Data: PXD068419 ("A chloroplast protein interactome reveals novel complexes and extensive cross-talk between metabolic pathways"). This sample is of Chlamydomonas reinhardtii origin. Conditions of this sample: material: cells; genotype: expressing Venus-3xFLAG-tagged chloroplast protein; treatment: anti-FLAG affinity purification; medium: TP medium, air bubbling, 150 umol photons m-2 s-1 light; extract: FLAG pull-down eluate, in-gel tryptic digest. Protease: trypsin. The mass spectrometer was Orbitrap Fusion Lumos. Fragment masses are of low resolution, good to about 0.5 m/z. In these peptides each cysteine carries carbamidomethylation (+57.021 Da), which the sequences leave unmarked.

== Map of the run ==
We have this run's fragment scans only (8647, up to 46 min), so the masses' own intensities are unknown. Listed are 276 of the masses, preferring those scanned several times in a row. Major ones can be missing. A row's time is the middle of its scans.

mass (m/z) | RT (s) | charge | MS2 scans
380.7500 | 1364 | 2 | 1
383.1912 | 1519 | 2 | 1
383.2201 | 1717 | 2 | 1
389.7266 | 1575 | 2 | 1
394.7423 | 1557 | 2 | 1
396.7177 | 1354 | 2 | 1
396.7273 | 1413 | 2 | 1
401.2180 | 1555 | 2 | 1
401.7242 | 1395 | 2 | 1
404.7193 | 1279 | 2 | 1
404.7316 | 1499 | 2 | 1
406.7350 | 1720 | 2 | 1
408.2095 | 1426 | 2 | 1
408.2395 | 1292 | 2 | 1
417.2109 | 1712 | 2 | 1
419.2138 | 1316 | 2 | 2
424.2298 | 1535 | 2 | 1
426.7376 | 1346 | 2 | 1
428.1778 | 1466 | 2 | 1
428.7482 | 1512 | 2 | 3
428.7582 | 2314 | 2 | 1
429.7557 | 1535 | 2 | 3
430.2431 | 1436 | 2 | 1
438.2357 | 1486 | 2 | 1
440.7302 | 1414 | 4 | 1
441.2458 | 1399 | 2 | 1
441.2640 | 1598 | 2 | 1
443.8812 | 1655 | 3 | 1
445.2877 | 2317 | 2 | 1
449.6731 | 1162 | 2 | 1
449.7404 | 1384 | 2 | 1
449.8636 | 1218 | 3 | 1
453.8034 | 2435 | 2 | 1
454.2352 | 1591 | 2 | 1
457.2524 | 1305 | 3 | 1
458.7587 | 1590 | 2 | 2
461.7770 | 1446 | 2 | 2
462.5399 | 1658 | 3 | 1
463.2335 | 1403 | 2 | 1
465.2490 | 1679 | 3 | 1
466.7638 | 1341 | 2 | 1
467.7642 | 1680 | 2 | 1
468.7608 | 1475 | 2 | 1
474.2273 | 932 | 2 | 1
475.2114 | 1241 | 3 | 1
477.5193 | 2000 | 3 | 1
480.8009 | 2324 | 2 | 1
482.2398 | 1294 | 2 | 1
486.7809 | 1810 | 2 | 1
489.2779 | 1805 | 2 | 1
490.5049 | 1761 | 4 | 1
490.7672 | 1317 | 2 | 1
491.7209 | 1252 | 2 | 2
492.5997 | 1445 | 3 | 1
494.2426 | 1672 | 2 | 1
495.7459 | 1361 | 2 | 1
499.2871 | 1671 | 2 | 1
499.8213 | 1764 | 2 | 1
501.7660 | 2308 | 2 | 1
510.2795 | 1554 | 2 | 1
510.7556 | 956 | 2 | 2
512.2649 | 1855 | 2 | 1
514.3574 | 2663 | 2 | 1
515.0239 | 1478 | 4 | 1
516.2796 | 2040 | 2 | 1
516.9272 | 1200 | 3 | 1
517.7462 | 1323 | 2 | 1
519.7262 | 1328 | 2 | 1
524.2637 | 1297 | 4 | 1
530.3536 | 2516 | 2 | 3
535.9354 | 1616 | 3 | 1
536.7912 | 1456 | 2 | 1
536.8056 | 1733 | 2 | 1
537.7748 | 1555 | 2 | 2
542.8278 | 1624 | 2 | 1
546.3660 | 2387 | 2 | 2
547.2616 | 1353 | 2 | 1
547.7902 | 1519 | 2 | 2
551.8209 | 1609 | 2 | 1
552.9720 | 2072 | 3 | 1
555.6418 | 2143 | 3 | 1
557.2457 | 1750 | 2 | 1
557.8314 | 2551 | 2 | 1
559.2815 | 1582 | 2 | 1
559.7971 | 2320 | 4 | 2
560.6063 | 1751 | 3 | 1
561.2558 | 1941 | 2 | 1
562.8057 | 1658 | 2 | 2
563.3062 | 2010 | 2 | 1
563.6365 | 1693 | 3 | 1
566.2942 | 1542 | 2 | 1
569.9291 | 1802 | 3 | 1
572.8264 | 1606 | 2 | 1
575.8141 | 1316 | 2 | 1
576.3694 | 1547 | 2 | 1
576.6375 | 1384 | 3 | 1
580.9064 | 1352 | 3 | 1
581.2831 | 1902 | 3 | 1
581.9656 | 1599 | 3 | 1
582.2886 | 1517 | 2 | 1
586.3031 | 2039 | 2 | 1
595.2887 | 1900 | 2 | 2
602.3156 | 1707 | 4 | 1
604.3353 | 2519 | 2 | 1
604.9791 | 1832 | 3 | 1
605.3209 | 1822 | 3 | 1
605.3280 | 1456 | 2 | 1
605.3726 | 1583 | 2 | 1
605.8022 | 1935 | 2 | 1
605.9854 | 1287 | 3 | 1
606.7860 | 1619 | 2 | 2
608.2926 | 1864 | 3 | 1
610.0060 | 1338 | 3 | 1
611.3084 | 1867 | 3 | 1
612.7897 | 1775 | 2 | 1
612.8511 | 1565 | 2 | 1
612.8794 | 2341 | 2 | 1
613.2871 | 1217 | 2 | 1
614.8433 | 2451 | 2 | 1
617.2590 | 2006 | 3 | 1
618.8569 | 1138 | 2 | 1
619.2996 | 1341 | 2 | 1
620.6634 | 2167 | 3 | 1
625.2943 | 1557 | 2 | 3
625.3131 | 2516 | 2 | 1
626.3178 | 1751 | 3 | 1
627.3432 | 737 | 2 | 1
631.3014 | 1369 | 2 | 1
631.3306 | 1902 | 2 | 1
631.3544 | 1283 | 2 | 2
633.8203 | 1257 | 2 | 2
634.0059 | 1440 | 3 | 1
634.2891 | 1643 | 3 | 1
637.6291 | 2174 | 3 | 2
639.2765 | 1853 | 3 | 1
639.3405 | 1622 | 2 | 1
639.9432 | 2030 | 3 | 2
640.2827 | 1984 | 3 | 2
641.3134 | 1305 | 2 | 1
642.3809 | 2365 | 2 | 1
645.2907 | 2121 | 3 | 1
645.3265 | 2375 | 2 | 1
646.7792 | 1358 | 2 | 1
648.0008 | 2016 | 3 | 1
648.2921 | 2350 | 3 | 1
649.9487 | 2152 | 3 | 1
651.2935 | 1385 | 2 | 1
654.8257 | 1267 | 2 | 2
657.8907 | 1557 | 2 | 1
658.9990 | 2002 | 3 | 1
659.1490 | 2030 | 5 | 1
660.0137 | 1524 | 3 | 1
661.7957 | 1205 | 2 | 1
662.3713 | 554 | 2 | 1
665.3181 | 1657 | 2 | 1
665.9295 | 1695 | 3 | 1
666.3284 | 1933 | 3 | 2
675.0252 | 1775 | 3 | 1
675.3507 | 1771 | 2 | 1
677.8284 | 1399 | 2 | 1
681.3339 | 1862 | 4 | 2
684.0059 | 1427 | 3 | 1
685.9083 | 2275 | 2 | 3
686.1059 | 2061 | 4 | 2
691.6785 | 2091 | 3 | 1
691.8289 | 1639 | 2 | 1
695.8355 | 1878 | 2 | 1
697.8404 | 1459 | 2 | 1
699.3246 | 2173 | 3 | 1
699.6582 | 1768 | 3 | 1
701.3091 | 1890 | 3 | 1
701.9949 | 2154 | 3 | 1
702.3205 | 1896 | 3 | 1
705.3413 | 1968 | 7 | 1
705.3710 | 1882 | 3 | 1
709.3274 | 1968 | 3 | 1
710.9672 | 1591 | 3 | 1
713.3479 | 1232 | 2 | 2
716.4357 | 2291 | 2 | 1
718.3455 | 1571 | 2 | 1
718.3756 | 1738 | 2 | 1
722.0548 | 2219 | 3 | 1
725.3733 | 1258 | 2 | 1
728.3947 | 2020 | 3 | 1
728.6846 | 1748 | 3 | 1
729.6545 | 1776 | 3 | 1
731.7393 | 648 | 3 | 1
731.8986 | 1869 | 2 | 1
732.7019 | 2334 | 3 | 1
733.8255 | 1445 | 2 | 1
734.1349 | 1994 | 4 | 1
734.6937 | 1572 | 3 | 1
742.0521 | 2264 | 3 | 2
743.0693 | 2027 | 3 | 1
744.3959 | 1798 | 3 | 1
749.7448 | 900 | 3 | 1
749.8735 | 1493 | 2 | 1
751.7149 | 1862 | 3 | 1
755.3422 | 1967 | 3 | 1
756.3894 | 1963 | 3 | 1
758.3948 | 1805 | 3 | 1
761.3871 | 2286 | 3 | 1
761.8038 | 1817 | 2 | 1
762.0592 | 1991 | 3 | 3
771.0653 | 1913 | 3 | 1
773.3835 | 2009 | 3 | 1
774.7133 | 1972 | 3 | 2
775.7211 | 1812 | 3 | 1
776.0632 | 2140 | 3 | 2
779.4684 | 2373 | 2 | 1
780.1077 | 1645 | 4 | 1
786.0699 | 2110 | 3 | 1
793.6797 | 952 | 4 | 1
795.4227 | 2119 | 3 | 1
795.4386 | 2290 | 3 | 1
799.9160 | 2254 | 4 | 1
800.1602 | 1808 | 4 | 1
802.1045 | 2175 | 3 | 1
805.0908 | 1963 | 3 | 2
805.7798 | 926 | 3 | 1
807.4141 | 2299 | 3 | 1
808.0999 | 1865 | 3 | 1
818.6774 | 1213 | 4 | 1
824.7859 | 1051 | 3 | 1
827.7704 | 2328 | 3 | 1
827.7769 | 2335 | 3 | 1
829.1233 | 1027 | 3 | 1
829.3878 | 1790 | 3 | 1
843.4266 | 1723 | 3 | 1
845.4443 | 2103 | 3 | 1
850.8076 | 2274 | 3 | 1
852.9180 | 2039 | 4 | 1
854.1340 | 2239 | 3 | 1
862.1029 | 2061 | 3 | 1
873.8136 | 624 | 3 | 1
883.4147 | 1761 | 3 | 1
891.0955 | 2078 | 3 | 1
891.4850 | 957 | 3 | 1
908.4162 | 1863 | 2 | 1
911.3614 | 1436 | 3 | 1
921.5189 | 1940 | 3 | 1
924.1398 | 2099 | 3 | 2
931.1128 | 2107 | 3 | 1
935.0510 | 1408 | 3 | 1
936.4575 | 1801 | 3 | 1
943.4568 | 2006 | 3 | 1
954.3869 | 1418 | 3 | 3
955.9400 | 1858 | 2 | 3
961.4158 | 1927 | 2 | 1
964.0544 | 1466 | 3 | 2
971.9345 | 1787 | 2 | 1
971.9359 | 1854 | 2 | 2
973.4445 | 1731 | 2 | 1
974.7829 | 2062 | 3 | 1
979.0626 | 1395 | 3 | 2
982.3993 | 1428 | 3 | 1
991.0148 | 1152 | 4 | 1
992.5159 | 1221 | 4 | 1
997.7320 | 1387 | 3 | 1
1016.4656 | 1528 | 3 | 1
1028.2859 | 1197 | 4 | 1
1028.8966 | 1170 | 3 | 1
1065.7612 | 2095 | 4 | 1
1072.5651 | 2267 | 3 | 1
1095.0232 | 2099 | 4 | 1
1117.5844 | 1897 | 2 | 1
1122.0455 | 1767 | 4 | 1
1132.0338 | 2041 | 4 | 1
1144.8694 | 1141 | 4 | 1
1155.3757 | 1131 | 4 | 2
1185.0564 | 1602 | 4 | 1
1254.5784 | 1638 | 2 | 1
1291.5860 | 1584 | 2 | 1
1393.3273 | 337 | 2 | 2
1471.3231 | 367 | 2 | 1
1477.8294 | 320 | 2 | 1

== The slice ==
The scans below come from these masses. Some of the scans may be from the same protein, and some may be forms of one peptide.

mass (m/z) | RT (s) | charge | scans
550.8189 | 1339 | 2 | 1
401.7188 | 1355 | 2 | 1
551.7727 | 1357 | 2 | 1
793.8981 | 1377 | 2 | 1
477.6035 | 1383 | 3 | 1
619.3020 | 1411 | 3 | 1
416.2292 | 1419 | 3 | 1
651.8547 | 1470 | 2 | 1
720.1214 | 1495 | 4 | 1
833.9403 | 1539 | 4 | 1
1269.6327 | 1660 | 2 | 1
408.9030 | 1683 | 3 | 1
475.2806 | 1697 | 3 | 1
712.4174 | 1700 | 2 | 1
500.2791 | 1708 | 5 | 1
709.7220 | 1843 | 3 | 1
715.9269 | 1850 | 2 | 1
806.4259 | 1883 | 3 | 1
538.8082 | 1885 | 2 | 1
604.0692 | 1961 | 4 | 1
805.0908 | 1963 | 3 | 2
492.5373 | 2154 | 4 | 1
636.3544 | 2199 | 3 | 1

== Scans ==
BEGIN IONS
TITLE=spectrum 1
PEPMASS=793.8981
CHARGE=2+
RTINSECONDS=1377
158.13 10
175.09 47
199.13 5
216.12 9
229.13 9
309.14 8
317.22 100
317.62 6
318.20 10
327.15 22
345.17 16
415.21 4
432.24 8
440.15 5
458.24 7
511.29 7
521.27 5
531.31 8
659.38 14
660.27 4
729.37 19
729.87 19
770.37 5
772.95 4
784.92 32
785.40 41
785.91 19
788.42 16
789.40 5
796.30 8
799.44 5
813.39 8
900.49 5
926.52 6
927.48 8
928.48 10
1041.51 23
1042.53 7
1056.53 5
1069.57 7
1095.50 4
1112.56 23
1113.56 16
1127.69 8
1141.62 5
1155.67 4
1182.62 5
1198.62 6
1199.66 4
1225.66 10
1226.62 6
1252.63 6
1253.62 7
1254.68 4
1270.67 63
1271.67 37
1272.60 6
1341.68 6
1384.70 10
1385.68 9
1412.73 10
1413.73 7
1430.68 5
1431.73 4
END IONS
Top hit: ESQLANREQVDAAR
Probability: 0.99
Not ruled out: none
Peaks accounted for: 175.09 y1, 432.24 y4, 531.31 y5, 659.38 y6, 788.42 y7, 729.87 y13++, 345.17 b3, 458.24 b4, 799.44 b7, 928.48 b8, 1056.53 b9, 1155.67 b10, 1270.67 b11, 1341.68 b12, 1412.73 b13, 158.13 y1-NH3, 229.13 y2-NH3, 415.21 y4-NH3, 770.37 y7-H2O, 926.52 y8-H2O, 927.48 y8-NH3, 1041.51 y9-NH3, 1112.56 y10-NH3, 1225.66 y11-NH3, 199.13 b2-H2O, 327.15 b3-H2O, 440.15 b4-H2O, 511.29 b5-H2O, 1252.63 b11-H2O, 1253.62 b11-NH3, 900.49 a8, 1127.69 a10, 1384.70 a13, 317.22 y3 or a3, 784.92 prec-H2O++, 660.27 y6 M+1, 789.40 y7 M+1, 1042.53 y9-NH3 M+1, 1113.56 y10-NH3 M+1, 1226.62 y11-NH3 M+1, 1254.68 b11-NH3 M+1, 1271.67 b11 M+1, 1413.73 b13 M+1

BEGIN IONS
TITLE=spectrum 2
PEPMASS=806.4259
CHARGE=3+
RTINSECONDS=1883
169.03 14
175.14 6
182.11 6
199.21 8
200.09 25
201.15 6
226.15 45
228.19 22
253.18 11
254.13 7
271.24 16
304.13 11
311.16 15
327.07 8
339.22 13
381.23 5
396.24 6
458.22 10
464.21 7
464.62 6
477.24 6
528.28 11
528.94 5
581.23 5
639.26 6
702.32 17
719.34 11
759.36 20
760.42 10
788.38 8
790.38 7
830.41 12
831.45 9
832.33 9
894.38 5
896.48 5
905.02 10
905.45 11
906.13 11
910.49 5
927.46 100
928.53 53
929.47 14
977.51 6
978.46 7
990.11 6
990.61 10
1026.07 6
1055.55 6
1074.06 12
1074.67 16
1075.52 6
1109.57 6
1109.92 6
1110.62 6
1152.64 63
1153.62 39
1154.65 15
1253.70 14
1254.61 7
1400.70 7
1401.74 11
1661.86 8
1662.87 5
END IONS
Top hit: AKAPAGLFGGFFTPKPAGPTAEER
Probability: 0.99
Not ruled out: none
Peaks accounted for: 175.14 y1, 304.13 y2, 702.32 y6, 759.36 y7, 830.41 y8, 927.46 y9, 464.21 y9++, 1055.55 y10, 528.28 y10++, 1152.64 y11, 1253.70 y12, 1400.70 y13, 1661.86 y16, 905.45 y17++, 990.11 y19++, 1074.06 y21++, 1109.57 y22++, 200.09 b2, 271.24 b3, 910.49 y9-NH3, 182.11 b2-H2O, 253.18 b3-H2O, 760.42 y7 M+1, 928.53 y9 M+1, 1153.62 y11 M+1, 1254.61 y12 M+1, 1662.87 y16 M+1

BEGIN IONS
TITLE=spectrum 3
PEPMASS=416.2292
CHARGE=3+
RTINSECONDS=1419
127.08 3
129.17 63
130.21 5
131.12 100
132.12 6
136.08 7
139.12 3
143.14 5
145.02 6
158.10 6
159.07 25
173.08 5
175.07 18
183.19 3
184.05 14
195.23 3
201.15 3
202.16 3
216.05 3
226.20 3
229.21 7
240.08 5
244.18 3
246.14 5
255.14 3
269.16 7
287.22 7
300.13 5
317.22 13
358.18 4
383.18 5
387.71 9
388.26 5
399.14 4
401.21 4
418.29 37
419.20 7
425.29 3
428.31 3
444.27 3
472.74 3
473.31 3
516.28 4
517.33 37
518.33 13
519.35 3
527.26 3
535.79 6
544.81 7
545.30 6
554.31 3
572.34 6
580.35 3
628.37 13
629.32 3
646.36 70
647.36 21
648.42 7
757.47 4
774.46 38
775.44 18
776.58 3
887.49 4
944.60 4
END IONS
Top hit: SAGSGLKEVTAAR
Probability: 0.99
Not ruled out: none
Peaks accounted for: 175.07 y1, 246.14 y2, 317.22 y3, 418.29 y4, 517.33 y5, 646.36 y6, 774.46 y7, 387.71 y7++, 887.49 y8, 444.27 y8++, 944.60 y9, 516.28 y10++, 544.81 y11++, 580.35 y12++, 159.07 b2, 216.05 b3, 158.10 y1-NH3, 300.13 y3-NH3, 401.21 y4-NH3, 628.37 y6-H2O, 131.12 a2, 419.20 y4 M+1, 518.33 y5 M+1, 647.36 y6 M+1, 775.44 y7 M+1

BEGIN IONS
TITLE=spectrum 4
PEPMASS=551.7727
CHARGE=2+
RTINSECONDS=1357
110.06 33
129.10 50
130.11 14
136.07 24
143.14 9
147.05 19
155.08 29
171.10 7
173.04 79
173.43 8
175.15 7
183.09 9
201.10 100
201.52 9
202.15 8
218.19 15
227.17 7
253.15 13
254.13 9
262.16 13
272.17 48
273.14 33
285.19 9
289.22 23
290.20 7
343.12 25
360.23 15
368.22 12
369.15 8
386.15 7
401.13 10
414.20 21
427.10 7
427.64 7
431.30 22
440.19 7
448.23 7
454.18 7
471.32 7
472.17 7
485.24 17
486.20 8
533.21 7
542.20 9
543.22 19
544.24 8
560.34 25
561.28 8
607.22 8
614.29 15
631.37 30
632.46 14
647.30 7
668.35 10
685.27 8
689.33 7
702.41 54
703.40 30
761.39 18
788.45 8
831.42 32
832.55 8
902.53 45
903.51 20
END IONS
Top hit: AEAEAAEAAAAK
Probability: 0.99
Not ruled out: none
Peaks accounted for: 147.05 y1, 218.19 y2, 289.22 y3, 360.23 y4, 431.30 y5, 560.34 y6, 631.37 y7, 702.41 y8, 831.42 y9, 902.53 y10, 201.10 b2, 272.17 b3, 401.13 b4, 129.10 y1-H2O, 183.09 b2-H2O, 454.18 b5-H2O, 173.04 a2, 561.28 y6 M+1, 632.46 y7 M+1, 703.40 y8 M+1, 832.55 y9 M+1, 903.51 y10 M+1

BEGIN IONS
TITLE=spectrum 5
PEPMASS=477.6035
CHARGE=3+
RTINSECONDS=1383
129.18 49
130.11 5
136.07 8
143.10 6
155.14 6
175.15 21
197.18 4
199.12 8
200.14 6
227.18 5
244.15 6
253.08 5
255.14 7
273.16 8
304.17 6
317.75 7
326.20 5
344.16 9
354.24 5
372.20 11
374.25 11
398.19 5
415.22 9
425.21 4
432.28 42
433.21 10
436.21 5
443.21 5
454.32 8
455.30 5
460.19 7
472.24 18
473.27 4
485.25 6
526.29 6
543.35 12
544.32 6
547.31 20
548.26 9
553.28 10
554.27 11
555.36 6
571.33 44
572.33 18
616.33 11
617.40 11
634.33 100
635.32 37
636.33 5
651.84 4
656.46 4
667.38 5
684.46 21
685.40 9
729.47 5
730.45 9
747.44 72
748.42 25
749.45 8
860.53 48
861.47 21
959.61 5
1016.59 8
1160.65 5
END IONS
Top hit: KAAGSGVLLSDKER
Probability: 0.99
Not ruled out: none
Peaks accounted for: 175.15 y1, 304.17 y2, 432.28 y3, 547.31 y4, 634.33 y5, 317.75 y5++, 747.44 y6, 374.25 y6++, 860.53 y7, 959.61 y8, 1016.59 y9, 1160.65 y11, 651.84 y13++, 136.07 b3++, 415.22 b5, 472.24 b6, 571.33 b7, 684.46 b8, 729.47 y6-H2O, 730.45 y6-NH3, 398.19 b5-NH3, 454.32 b6-H2O, 553.28 b7-H2O, 554.27 b7-NH3, 667.38 b8-NH3, 543.35 y10-H2O++ or a7, 616.33 y12++ or y5-H2O, 433.21 y3 M+1, 473.27 b6 M+1, 548.26 y4 M+1, 572.33 b7 M+1, 635.32 y5 M+1, 685.40 b8 M+1, 748.42 y6 M+1, 861.47 y7 M+1

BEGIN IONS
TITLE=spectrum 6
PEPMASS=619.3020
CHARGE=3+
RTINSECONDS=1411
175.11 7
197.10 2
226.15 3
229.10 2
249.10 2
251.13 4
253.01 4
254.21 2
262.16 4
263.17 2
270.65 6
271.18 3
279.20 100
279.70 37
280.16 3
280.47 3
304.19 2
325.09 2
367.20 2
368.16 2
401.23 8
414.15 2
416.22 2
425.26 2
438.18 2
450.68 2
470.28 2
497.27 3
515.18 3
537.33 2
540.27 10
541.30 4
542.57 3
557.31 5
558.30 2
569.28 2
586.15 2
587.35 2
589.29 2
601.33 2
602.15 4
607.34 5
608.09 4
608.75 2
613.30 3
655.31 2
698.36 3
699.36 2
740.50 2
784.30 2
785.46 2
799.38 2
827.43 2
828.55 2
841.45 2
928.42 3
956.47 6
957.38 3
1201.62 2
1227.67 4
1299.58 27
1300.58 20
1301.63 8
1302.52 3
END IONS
Top hit: GRQQVEEEVEDPRER
Probability: 0.99
Not ruled out: none
Peaks accounted for: 175.11 y1, 304.19 y2, 557.31 y4, 279.20 y4++, 401.23 y6++, 450.68 y7++, 515.18 y8++, 470.28 b4, 569.28 b5, 698.36 b6, 827.43 b7, 414.15 b7++, 956.47 b8, 1299.58 b11, 540.27 y4-NH3, 197.10 b2-NH3, 325.09 b3-NH3, 558.30 y4 M+1, 957.38 b8 M+1, 1300.58 b11 M+1

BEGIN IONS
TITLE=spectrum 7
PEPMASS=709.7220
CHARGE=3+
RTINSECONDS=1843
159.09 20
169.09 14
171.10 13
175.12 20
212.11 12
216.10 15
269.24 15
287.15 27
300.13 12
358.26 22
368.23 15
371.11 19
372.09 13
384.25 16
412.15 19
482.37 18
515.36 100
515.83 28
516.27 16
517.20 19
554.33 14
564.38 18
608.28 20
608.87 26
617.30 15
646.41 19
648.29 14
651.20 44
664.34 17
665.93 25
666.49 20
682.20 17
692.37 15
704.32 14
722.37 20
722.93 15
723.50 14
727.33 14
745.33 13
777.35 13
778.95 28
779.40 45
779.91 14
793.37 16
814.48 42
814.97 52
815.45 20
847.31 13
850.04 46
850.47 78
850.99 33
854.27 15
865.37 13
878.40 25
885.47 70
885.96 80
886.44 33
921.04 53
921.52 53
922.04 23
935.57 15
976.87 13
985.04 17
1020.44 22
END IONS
Top hit: ASQAAAALLDADKRVAELSAR
Probability: 0.99
Not ruled out: none
Peaks accounted for: 175.12 y1, 646.41 y6, 745.33 y7, 515.36 y9++, 608.28 y11++, 665.93 y12++, 722.37 y13++, 778.95 y14++, 814.48 y15++, 850.47 y16++, 885.96 y17++, 921.04 y18++, 985.04 y19++, 159.09 b2, 287.15 b3, 358.26 b4, 692.37 b14++, 412.15 b5-NH3, 554.33 b7-NH3

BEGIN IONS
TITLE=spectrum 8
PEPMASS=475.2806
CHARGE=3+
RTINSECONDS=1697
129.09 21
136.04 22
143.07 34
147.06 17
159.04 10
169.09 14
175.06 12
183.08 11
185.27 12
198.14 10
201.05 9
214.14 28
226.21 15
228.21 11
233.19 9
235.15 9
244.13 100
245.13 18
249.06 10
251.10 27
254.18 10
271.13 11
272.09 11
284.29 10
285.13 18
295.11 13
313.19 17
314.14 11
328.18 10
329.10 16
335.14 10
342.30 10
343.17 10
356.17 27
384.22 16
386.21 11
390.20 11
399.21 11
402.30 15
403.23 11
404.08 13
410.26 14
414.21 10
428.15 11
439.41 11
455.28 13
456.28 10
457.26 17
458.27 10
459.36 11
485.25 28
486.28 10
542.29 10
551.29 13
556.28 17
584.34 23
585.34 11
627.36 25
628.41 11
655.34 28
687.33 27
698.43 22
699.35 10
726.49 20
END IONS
Top hit: AKLAAEAAAAAAAVPK
Probability: 0.99
Not ruled out: none
Peaks accounted for: 147.06 y1, 244.13 y2, 343.17 y3, 414.21 y4, 485.25 y5, 627.36 y7, 698.43 y8, 313.19 b3, 384.22 b4, 455.28 b5, 584.34 b6, 655.34 b7, 328.18 b7++, 399.21 b9++, 129.09 y1-H2O, 183.08 b2-NH3, 486.28 y5 M+1, 585.34 b6 M+1, 628.41 y7 M+1, 699.35 y8 M+1

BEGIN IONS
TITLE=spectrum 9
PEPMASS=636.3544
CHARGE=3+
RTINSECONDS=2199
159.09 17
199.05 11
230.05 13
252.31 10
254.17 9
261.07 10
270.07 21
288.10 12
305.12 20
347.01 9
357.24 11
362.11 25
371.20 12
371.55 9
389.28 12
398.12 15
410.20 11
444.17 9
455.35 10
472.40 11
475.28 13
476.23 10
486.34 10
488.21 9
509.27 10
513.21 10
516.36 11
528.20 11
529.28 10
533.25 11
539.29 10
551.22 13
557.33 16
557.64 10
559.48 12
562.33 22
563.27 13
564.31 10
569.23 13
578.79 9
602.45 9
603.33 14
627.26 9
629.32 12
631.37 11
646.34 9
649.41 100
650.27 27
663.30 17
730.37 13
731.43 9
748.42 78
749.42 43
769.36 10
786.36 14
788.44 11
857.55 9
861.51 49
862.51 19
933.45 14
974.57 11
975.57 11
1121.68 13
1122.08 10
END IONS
Top hit: ASELGVTQFLLVSSLGTGK
Probability: 0.99
Not ruled out: none
Peaks accounted for: 305.12 y3, 362.11 y4, 475.28 y5, 562.33 y6, 649.41 y7, 748.42 y8, 861.51 y9, 974.57 y10, 1121.68 y11, 159.09 b2, 288.10 b3, 557.33 b6, 786.36 b8, 933.45 b9, 631.37 y7-H2O, 730.37 y8-H2O, 270.07 b3-H2O, 539.29 b6-H2O, 769.36 b8-NH3, 650.27 y7 M+1, 749.42 y8 M+1, 862.51 y9 M+1

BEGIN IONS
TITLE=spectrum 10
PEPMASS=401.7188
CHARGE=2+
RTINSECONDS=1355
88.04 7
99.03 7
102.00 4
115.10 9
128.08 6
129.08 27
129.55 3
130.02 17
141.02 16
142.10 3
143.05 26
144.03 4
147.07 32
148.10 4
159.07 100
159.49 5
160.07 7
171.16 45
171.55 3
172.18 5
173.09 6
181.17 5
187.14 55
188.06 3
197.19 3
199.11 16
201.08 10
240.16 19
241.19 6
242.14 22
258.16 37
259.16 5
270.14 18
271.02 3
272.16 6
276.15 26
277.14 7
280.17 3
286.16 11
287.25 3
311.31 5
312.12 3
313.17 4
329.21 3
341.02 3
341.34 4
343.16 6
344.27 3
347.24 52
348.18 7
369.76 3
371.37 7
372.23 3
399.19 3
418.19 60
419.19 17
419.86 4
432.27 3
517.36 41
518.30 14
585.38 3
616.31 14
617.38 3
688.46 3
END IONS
Top hit: DAVVAAEK
Probability: 0.99
Not ruled out: none
Peaks accounted for: 147.07 y1, 276.15 y2, 347.24 y3, 418.19 y4, 517.36 y5, 616.31 y6, 187.14 b2, 286.16 b3, 129.08 y1-H2O, 329.21 y3-H2O, 88.04 a1, 159.07 a2, 258.16 a3, 419.19 y4 M+1, 518.30 y5 M+1, 617.38 y6 M+1

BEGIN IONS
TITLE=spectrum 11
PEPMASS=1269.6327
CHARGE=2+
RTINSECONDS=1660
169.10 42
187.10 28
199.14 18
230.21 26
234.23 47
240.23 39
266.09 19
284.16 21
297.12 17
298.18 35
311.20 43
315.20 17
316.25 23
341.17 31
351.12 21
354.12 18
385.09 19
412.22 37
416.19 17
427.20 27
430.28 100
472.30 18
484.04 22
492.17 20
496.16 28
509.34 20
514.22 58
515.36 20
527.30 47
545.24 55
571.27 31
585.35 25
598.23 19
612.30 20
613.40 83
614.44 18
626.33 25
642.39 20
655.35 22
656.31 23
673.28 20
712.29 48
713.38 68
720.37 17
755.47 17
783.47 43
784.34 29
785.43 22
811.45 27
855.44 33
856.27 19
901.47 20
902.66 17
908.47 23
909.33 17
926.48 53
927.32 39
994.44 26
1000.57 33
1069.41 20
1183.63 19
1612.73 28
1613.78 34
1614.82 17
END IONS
Top hit: TKGEEPAAAAPAESEVVVEENPVSK
Probability: 0.99
Not ruled out: none
Peaks accounted for: 234.23 y2, 430.28 y4, 673.28 y6, 901.47 y8, 1000.57 y9, 1612.73 y15, 230.21 b2, 416.19 b4, 545.24 b5, 642.39 b6, 713.38 b7, 855.44 b9, 926.48 b10, 612.30 b13++, 720.37 b15++, 315.20 y3-H2O, 316.25 y3-NH3, 655.35 y6-H2O, 656.31 y6-NH3, 527.30 b5-H2O, 908.47 b10-H2O, 856.27 b9 M+1, 909.33 b10-H2O M+1, 927.32 b10 M+1, 1613.78 y15 M+1

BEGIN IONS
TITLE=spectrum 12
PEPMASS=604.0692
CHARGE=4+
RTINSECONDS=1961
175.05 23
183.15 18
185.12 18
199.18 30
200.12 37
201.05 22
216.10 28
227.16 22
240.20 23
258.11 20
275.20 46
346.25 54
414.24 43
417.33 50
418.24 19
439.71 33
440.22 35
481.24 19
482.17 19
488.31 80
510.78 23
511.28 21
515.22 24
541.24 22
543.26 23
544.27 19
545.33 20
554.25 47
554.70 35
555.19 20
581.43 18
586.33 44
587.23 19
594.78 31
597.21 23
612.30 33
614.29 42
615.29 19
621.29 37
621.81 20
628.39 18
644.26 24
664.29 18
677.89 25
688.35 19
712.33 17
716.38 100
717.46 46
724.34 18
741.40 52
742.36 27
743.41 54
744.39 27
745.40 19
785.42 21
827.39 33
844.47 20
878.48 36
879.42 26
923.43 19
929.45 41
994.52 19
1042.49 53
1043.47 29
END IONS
Top hit: AKVDEAEADIKAISQQLDAAAGAK
Probability: 0.99
Not ruled out: none
Peaks accounted for: 275.20 y3, 346.25 y4, 417.33 y5, 488.31 y6, 716.38 y8, 844.47 y9, 200.12 b2, 414.24 b4, 543.26 b5, 614.29 b6, 743.41 b7, 929.45 b9, 1042.49 b10, 621.29 b12++, 785.42 b15++, 183.15 b2-NH3, 418.24 y5 M+1, 615.29 b6 M+1, 717.46 y8 M+1, 744.39 b7 M+1, 1043.47 b10 M+1

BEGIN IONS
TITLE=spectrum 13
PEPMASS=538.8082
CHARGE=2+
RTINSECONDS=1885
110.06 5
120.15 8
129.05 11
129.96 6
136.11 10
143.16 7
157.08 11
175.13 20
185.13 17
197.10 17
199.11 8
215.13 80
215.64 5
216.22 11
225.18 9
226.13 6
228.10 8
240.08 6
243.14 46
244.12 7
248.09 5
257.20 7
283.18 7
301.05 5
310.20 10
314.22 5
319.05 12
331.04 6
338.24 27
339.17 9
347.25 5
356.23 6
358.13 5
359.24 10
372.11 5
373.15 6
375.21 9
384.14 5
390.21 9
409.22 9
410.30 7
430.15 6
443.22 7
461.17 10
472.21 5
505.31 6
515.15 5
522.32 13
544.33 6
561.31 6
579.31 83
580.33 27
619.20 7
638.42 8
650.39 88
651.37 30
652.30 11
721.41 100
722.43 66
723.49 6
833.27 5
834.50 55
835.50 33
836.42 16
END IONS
Top hit: ELLAAGFTVR
Probability: 0.99
Not ruled out: none
Peaks accounted for: 175.13 y1, 375.21 y3, 522.32 y4, 579.31 y5, 650.39 y6, 721.41 y7, 834.50 y8, 243.14 b2, 356.23 b3, 157.08 y1-H2O, 257.20 y2-NH3, 358.13 y3-NH3, 505.31 y4-NH3, 561.31 y5-H2O, 225.18 b2-H2O, 338.24 b3-H2O, 409.22 b4-H2O, 215.13 a2, 120.15 imm(F), 580.33 y5 M+1, 651.37 y6 M+1, 835.50 y8 M+1

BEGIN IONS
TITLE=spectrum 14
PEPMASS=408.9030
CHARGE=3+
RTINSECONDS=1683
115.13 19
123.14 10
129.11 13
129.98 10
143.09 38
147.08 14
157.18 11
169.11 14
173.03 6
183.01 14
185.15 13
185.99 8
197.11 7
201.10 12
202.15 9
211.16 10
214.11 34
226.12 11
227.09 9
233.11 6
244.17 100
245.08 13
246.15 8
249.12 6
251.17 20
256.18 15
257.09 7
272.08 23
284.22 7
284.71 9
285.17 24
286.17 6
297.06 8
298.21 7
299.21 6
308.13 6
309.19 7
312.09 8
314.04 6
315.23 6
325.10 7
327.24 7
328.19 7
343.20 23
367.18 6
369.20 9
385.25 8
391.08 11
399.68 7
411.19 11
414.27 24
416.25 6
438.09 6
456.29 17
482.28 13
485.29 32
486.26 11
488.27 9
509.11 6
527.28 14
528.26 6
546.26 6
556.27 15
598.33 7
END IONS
Against scan 8, this peptide measures about 199.13 Da lighter. The peaks in common include scan 8's y1, y2, y3, y4 and y5. Moved by the same mass: scan 8's b4 to 185.15 (b2 here), b5 to 256.18 (b3 here), b7 to 456.29 (b5 here).
Top hit: LAAEAAAAAAAVPK
Probability: 0.99
Not ruled out: none
Peaks accounted for: 147.08 y1, 244.17 y2, 343.20 y3, 414.27 y4, 485.29 y5, 185.15 b2, 256.18 b3, 456.29 b5, 527.28 b6, 598.33 b7, 129.11 y1-H2O, 226.12 y2-H2O, 367.18 b4-H2O, 482.28 b12-H2O++, 556.27 y6 or y13++, 486.26 y5 M+1, 528.26 b6 M+1

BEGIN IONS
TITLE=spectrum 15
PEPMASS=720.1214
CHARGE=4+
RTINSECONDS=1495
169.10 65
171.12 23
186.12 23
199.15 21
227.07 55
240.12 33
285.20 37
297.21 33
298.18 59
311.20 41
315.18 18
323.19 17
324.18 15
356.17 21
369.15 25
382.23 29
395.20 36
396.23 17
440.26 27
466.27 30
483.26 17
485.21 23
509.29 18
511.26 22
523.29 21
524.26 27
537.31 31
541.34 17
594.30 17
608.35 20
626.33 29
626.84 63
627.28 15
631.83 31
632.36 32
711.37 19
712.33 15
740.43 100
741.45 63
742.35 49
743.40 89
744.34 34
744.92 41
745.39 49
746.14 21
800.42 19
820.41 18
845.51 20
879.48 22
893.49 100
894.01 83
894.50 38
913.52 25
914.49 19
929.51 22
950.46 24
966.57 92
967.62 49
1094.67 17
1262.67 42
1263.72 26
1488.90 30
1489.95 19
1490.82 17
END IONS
Top hit: AVNAEPEPAAAAPAEPEPAKPEPPKAAEK
Probability: 0.99
Not ruled out: none
Peaks accounted for: 740.43 y7, 966.57 y9, 1094.67 y10, 1262.67 y12, 631.83 y12++, 1488.90 y14, 745.39 y14++, 893.49 y17++, 171.12 b2, 285.20 b3, 356.17 b4, 485.21 b5, 711.37 b7, 879.48 b9, 440.26 b9++, 950.46 b10, 626.33 y6-NH3, 741.45 y7 M+1, 967.62 y9 M+1, 1263.72 y12 M+1, 1489.95 y14 M+1

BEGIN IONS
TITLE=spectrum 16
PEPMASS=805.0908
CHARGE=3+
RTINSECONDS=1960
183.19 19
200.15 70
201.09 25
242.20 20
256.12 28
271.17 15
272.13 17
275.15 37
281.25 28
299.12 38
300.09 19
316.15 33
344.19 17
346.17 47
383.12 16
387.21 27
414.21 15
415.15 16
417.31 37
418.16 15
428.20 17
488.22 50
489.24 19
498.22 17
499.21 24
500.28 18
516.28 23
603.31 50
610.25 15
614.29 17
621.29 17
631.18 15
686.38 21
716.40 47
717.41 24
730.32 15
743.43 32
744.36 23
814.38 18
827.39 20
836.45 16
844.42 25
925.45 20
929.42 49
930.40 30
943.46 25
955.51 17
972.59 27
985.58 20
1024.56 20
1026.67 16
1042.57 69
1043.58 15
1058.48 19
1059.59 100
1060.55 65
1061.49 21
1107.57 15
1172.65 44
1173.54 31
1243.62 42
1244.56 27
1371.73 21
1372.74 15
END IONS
The same neutral mass as scan 12, at another charge and at about the same time. Recurring here: that scan's b10, b12++, y3, y4, y5, y6, y8 and y9.
Top hit: AKVDEAEADIKAISQQLDAAAGAK
Probability: 0.99
Not ruled out: none
Peaks accounted for: 275.15 y3, 346.17 y4, 417.31 y5, 488.22 y6, 603.31 y7, 716.40 y8, 844.42 y9, 972.59 y10, 1059.59 y11, 1172.65 y12, 1243.62 y13, 1371.73 y14, 686.38 y14++, 836.45 y17++, 1058.48 y21++, 1107.57 y22++, 200.15 b2, 299.12 b3, 414.21 b4, 272.13 b5++, 614.29 b6, 814.38 b8, 929.42 b9, 1042.57 b10, 621.29 b12++, 955.51 y10-NH3, 183.19 b2-NH3, 281.25 b3-H2O, 1024.56 b10-H2O, 271.17 a3, 489.24 y6 M+1, 717.41 y8 M+1, 930.40 b9 M+1, 1043.58 b10 M+1, 1060.55 y11 M+1, 1173.54 y12 M+1, 1244.56 y13 M+1, 1372.74 y14 M+1

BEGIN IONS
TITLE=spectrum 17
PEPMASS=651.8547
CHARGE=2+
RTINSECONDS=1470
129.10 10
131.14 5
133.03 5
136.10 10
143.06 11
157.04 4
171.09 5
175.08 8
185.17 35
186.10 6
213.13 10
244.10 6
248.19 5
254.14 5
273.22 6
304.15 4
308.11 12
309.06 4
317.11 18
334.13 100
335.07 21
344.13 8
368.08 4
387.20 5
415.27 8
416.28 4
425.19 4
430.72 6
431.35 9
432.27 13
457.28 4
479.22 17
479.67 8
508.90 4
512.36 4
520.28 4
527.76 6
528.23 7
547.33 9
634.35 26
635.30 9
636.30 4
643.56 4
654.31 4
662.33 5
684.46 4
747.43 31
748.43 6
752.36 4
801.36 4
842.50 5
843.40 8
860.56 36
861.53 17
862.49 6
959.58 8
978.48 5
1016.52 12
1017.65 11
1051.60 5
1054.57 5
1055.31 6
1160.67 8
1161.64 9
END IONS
Against scan 5, the neutral mass is about 128.09 Da lighter. Shared peaks include scan 5's y3, y4, y5, y6, y7, y8, y9 and y11. Moved by the same mass: that scan's b6 to 344.13 (b5 here).
Top hit: AAGSGVLLSDKER
Probability: 0.99
Not ruled out: none
Peaks accounted for: 175.08 y1, 304.15 y2, 432.27 y3, 547.33 y4, 634.35 y5, 747.43 y6, 860.56 y7, 430.72 y7++, 959.58 y8, 1016.52 y9, 508.90 y9++, 1160.67 y11, 143.06 b2, 344.13 b5, 157.04 y1-H2O, 842.50 y7-H2O, 425.19 b6-H2O, 635.30 y5 M+1, 748.43 y6 M+1, 861.53 y7 M+1

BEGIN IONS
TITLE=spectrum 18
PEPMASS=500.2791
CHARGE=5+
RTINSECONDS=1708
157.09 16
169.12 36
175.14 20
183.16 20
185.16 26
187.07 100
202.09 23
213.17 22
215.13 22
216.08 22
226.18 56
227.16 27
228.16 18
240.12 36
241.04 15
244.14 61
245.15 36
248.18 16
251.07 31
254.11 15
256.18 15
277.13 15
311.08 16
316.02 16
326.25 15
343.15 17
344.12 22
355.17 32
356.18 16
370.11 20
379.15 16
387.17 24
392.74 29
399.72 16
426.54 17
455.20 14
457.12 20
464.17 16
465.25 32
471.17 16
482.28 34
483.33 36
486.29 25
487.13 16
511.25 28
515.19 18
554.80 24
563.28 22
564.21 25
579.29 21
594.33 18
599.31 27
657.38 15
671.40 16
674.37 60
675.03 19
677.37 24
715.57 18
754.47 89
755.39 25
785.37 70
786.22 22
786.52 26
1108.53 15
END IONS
Top hit: AAIVDEVLNPKPAAPEKPAAAAEPK
Probability: 0.99
Not ruled out: none
Peaks accounted for: 244.14 y2, 187.07 y3++, 515.19 y5, 657.38 y7, 754.47 y8, 1108.53 y11, 554.80 y11++, 674.37 y14++, 563.28 y17+++, 256.18 b3, 355.17 b4, 599.31 b6, 226.18 y2-H2O, 755.39 y8 M+1

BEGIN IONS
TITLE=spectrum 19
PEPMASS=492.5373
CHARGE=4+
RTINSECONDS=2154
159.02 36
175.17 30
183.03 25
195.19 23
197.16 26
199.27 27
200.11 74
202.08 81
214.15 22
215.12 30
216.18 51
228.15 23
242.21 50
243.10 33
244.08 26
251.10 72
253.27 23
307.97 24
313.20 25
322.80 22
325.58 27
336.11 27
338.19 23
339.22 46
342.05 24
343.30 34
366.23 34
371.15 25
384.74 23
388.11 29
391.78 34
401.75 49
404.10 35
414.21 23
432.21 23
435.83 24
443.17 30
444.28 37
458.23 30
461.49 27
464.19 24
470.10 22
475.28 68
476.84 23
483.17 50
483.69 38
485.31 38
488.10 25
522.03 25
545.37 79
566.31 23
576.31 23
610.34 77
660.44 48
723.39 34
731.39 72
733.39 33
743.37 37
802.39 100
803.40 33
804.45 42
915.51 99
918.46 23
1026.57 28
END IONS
Top hit: QAAIKDLLAQLAADIKER
Probability: 0.99
Not ruled out: none
Peaks accounted for: 175.17 y1, 432.21 y3, 545.37 y4, 660.44 y5, 731.39 y6, 802.39 y7, 401.75 y7++, 915.51 y8, 458.23 y8++, 200.11 b2, 414.21 y3-H2O, 1026.57 y9-NH3, 183.03 b2-NH3, 723.39 b7-NH3, 366.23 b4-H2O or y6++, 488.10 prec-H2O++++, 803.40 y7 M+1

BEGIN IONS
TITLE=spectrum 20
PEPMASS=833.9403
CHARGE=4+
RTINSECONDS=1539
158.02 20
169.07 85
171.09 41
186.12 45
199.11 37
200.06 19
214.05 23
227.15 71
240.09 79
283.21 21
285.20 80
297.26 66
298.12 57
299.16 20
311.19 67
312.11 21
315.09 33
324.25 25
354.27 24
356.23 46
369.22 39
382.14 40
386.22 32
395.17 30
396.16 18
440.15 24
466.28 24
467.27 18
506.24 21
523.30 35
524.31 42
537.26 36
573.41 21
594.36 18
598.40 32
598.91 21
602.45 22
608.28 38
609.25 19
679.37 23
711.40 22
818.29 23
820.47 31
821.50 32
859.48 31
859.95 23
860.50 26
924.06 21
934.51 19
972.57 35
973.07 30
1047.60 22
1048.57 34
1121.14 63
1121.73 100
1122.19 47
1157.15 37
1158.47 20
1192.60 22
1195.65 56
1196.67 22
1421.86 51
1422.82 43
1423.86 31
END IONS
Relative to scan 15, this peptide measures about 455.28 Da heavier. The peaks in common include that scan's b2, b3, b4 and b7. Moved by the same mass, divided by the ion's charge: that scan's y7 to 1195.65 (y11 here), y9 to 1421.86 (y13 here), y12++ to 859.48 (y16++ here), y14++ to 972.57 (y18++ here), y17++ to 1121.14 (y21++ here).
Top hit: AVNAEPEPAAAAPAEPEPAKPEPPKAAEKVVEK
Probability: 0.90
Not ruled out: none
Peaks accounted for: 602.45 y5, 1195.65 y11, 598.40 y11++, 1421.86 y13, 859.48 y16++, 573.41 y16+++, 924.06 y17++, 972.57 y18++, 1121.14 y21++, 1192.60 y23++, 171.09 b2, 285.20 b3, 356.23 b4, 711.40 b7, 1196.67 y11 M+1, 1422.82 y13 M+1

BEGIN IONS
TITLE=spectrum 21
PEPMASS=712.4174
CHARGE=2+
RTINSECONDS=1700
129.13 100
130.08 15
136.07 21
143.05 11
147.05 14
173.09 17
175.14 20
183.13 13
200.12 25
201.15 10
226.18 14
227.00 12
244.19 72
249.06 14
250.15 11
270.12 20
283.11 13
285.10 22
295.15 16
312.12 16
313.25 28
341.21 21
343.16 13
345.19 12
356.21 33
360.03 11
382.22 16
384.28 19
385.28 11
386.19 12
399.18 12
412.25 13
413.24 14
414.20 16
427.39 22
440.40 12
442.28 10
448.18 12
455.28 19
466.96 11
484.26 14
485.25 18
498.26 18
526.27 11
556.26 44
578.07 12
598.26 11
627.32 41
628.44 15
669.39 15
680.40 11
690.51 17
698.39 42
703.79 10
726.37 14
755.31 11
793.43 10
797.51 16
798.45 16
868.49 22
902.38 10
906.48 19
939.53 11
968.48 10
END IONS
The same neutral mass as scan 8, at another charge and at about the same time. Shared peaks include scan 8's b5, y1, y2, y3, y4, y5, y7 and y8.
Top hit: AKLAAEAAAAAAAVPK
Probability: 0.99
Not ruled out: none
Peaks accounted for: 147.05 y1, 244.19 y2, 343.16 y3, 414.20 y4, 485.25 y5, 627.32 y7, 698.39 y8, 200.12 b2, 313.25 b3, 384.28 b4, 455.28 b5, 726.37 b8, 797.51 b9, 868.49 b10, 939.53 b11, 129.13 y1-H2O, 226.18 y2-H2O, 183.13 b2-NH3, 295.15 b3-H2O, 356.21 a4, 556.26 y6 or y13++, 628.44 y7 M+1

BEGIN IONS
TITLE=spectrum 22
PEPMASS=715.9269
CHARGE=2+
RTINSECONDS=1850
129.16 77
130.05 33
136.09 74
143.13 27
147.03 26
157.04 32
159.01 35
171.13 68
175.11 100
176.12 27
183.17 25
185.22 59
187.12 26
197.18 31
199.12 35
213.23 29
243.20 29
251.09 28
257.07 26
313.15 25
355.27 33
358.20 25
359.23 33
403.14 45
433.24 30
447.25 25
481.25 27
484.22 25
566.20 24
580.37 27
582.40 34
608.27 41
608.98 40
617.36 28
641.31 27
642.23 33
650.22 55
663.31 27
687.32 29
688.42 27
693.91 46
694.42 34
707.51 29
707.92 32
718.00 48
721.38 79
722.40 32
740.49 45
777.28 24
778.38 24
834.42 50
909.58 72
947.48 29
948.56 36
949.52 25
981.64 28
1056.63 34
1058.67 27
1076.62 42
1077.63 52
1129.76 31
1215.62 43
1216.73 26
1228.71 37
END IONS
Against scan 13, the neutral mass is about 354.24 Da heavier. Recurring here: that scan's y1, y6, y7 and y8.
Top hit: VVRELLAAGFTVR
Probability: 0.99
Not ruled out: none
Peaks accounted for: 175.11 y1, 650.22 y6, 721.38 y7, 834.42 y8, 947.48 y9, 1076.62 y10, 617.36 y11++, 199.12 b2, 355.27 b3, 484.22 b4, 909.58 b9, 1056.63 b10, 157.04 y1-H2O, 257.07 y2-NH3, 358.20 y3-NH3, 1058.67 y10-H2O, 580.37 b5-NH3, 171.13 a2, 722.40 y7 M+1

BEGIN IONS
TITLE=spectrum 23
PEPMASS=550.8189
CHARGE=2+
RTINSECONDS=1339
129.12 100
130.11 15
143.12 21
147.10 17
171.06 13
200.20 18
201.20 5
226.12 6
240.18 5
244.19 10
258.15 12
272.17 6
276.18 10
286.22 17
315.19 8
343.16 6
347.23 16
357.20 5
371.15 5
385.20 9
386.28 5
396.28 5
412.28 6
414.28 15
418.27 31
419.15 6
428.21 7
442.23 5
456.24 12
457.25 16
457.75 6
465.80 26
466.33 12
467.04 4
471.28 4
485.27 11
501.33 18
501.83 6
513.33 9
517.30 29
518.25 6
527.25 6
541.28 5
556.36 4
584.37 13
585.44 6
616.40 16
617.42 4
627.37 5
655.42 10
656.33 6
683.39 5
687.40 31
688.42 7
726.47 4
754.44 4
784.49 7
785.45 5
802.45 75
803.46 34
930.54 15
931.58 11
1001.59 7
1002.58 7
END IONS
Against scan 10, this peptide measures about 298.20 Da heavier. Recurring here: scan 10's y1, y2, y3, y4, y5 and y6. Shifted by that mass: that scan's b2 to 485.27 (b5 here), b3 to 584.37 (b6 here).
Top hit: VAKDAVVAAEK
Probability: 0.99
Not ruled out: none
Peaks accounted for: 147.10 y1, 276.18 y2, 347.23 y3, 418.27 y4, 517.30 y5, 616.40 y6, 687.40 y7, 802.45 y8, 930.54 y9, 465.80 y9++, 1001.59 y10, 501.33 y10++, 171.06 b2, 414.28 b4, 485.27 b5, 584.37 b6, 683.39 b7, 754.44 b8, 129.12 y1-H2O, 258.15 y2-H2O, 784.49 y8-H2O, 396.28 b4-H2O, 143.12 a2, 556.36 a6, 655.42 a7, 726.47 a8, 419.15 y4 M+1, 518.25 y5 M+1, 585.44 b6 M+1, 617.42 y6 M+1, 688.42 y7 M+1, 803.46 y8 M+1, 931.58 y9 M+1

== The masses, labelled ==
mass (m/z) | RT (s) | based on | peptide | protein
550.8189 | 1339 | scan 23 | VAKDAVVAAEK | Plastid lipid-associated protein/fibrillin conserved domain-containing protein (A0A2K3DJF7)
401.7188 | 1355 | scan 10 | DAVVAAEK | Plastid lipid-associated protein/fibrillin conserved domain-containing protein (A0A2K3DJF7)
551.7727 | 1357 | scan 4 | AEAEAAEAAAAK | NAD(P)-binding domain-containing protein (A0A2K3DN68)
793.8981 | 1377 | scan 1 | ESQLANREQVDAAR | NAD(P)-binding domain-containing protein (A0A2K3DN68)
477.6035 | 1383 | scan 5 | KAAGSGVLLSDKER | NAD(P)-binding domain-containing protein (A0A2K3DN68)
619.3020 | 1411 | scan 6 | GRQQVEEEVEDPRER | Plastid lipid-associated protein/fibrillin conserved domain-containing protein (A0A2K3DJF7)
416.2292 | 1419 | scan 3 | SAGSGLKEVTAAR | Plastid lipid-associated protein/fibrillin conserved domain-containing protein (A0A2K3DJF7)
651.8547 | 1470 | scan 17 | AAGSGVLLSDKER | NAD(P)-binding domain-containing protein (A0A2K3DN68)
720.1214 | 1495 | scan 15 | AVNAEPEPAAAAPAEPEPAKPEPPKAAEK | NAD(P)-binding domain-containing protein (A0A2K3DN68)
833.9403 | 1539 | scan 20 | AVNAEPEPAAAAPAEPEPAKPEPPKAAEKVVEK | NAD(P)-binding domain-containing protein (A0A2K3DN68)
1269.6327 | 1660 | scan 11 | TKGEEPAAAAPAESEVVVEENPVSK | NAD(P)-binding domain-containing protein (A0A2K3DN68)
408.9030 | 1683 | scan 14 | LAAEAAAAAAAVPK | NAD(P)-binding domain-containing protein (A0A2K3DN68)
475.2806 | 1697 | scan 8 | AKLAAEAAAAAAAVPK | NAD(P)-binding domain-containing protein (A0A2K3DN68)
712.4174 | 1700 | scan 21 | AKLAAEAAAAAAAVPK | NAD(P)-binding domain-containing protein (A0A2K3DN68)
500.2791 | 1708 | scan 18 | AAIVDEVLNPKPAAPEKPAAAAEPK | NAD(P)-binding domain-containing protein (A0A2K3DN68)
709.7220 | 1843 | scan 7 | ASQAAAALLDADKRVAELSAR | NAD(P)-binding domain-containing protein (A0A2K3DN68)
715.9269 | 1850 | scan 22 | VVRELLAAGFTVR | NAD(P)-binding domain-containing protein (A0A2K3DN68)
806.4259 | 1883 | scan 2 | AKAPAGLFGGFFTPKPAGPTAEER | NAD(P)-binding domain-containing protein (A0A2K3DN68)
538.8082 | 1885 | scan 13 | ELLAAGFTVR | NAD(P)-binding domain-containing protein (A0A2K3DN68)
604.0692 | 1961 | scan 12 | AKVDEAEADIKAISQQLDAAAGAK | Plastid lipid-associated protein/fibrillin conserved domain-containing protein (A0A2K3DJF7)
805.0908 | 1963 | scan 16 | AKVDEAEADIKAISQQLDAAAGAK | Plastid lipid-associated protein/fibrillin conserved domain-containing protein (A0A2K3DJF7)
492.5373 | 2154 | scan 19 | QAAIKDLLAQLAADIKER | Plastid lipid-associated protein/fibrillin conserved domain-containing protein (A0A2K3DJF7)
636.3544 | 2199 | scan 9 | ASELGVTQFLLVSSLGTGK | NAD(P)-binding domain-containing protein (A0A2K3DN68)

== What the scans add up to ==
- Scans 1, 2, 4, 5, 7, 8, 9, 11, 13, 14, 15, 17, 18, 20, 21 and 22: 15 peptides of NAD(P)-binding domain-containing protein (CHLRE_06g269050v5, A0A2K3DN68). These scans cover residues 110-122, 207-225, 342-355, 365-385, 440-478, 511-546, 655-687, 733-748 and 867-891 of its 898 residues.
- Scans 3, 6, 10, 12, 16, 19 and 23: 6 peptides of Plastid lipid-associated protein/fibrillin conserved domain-containing protein (CHLRE_07g325736v5, A0A2K3DJF7). These scans cover residues 357-371, 425-442, 459-495 and 504-514 of its 530 residues.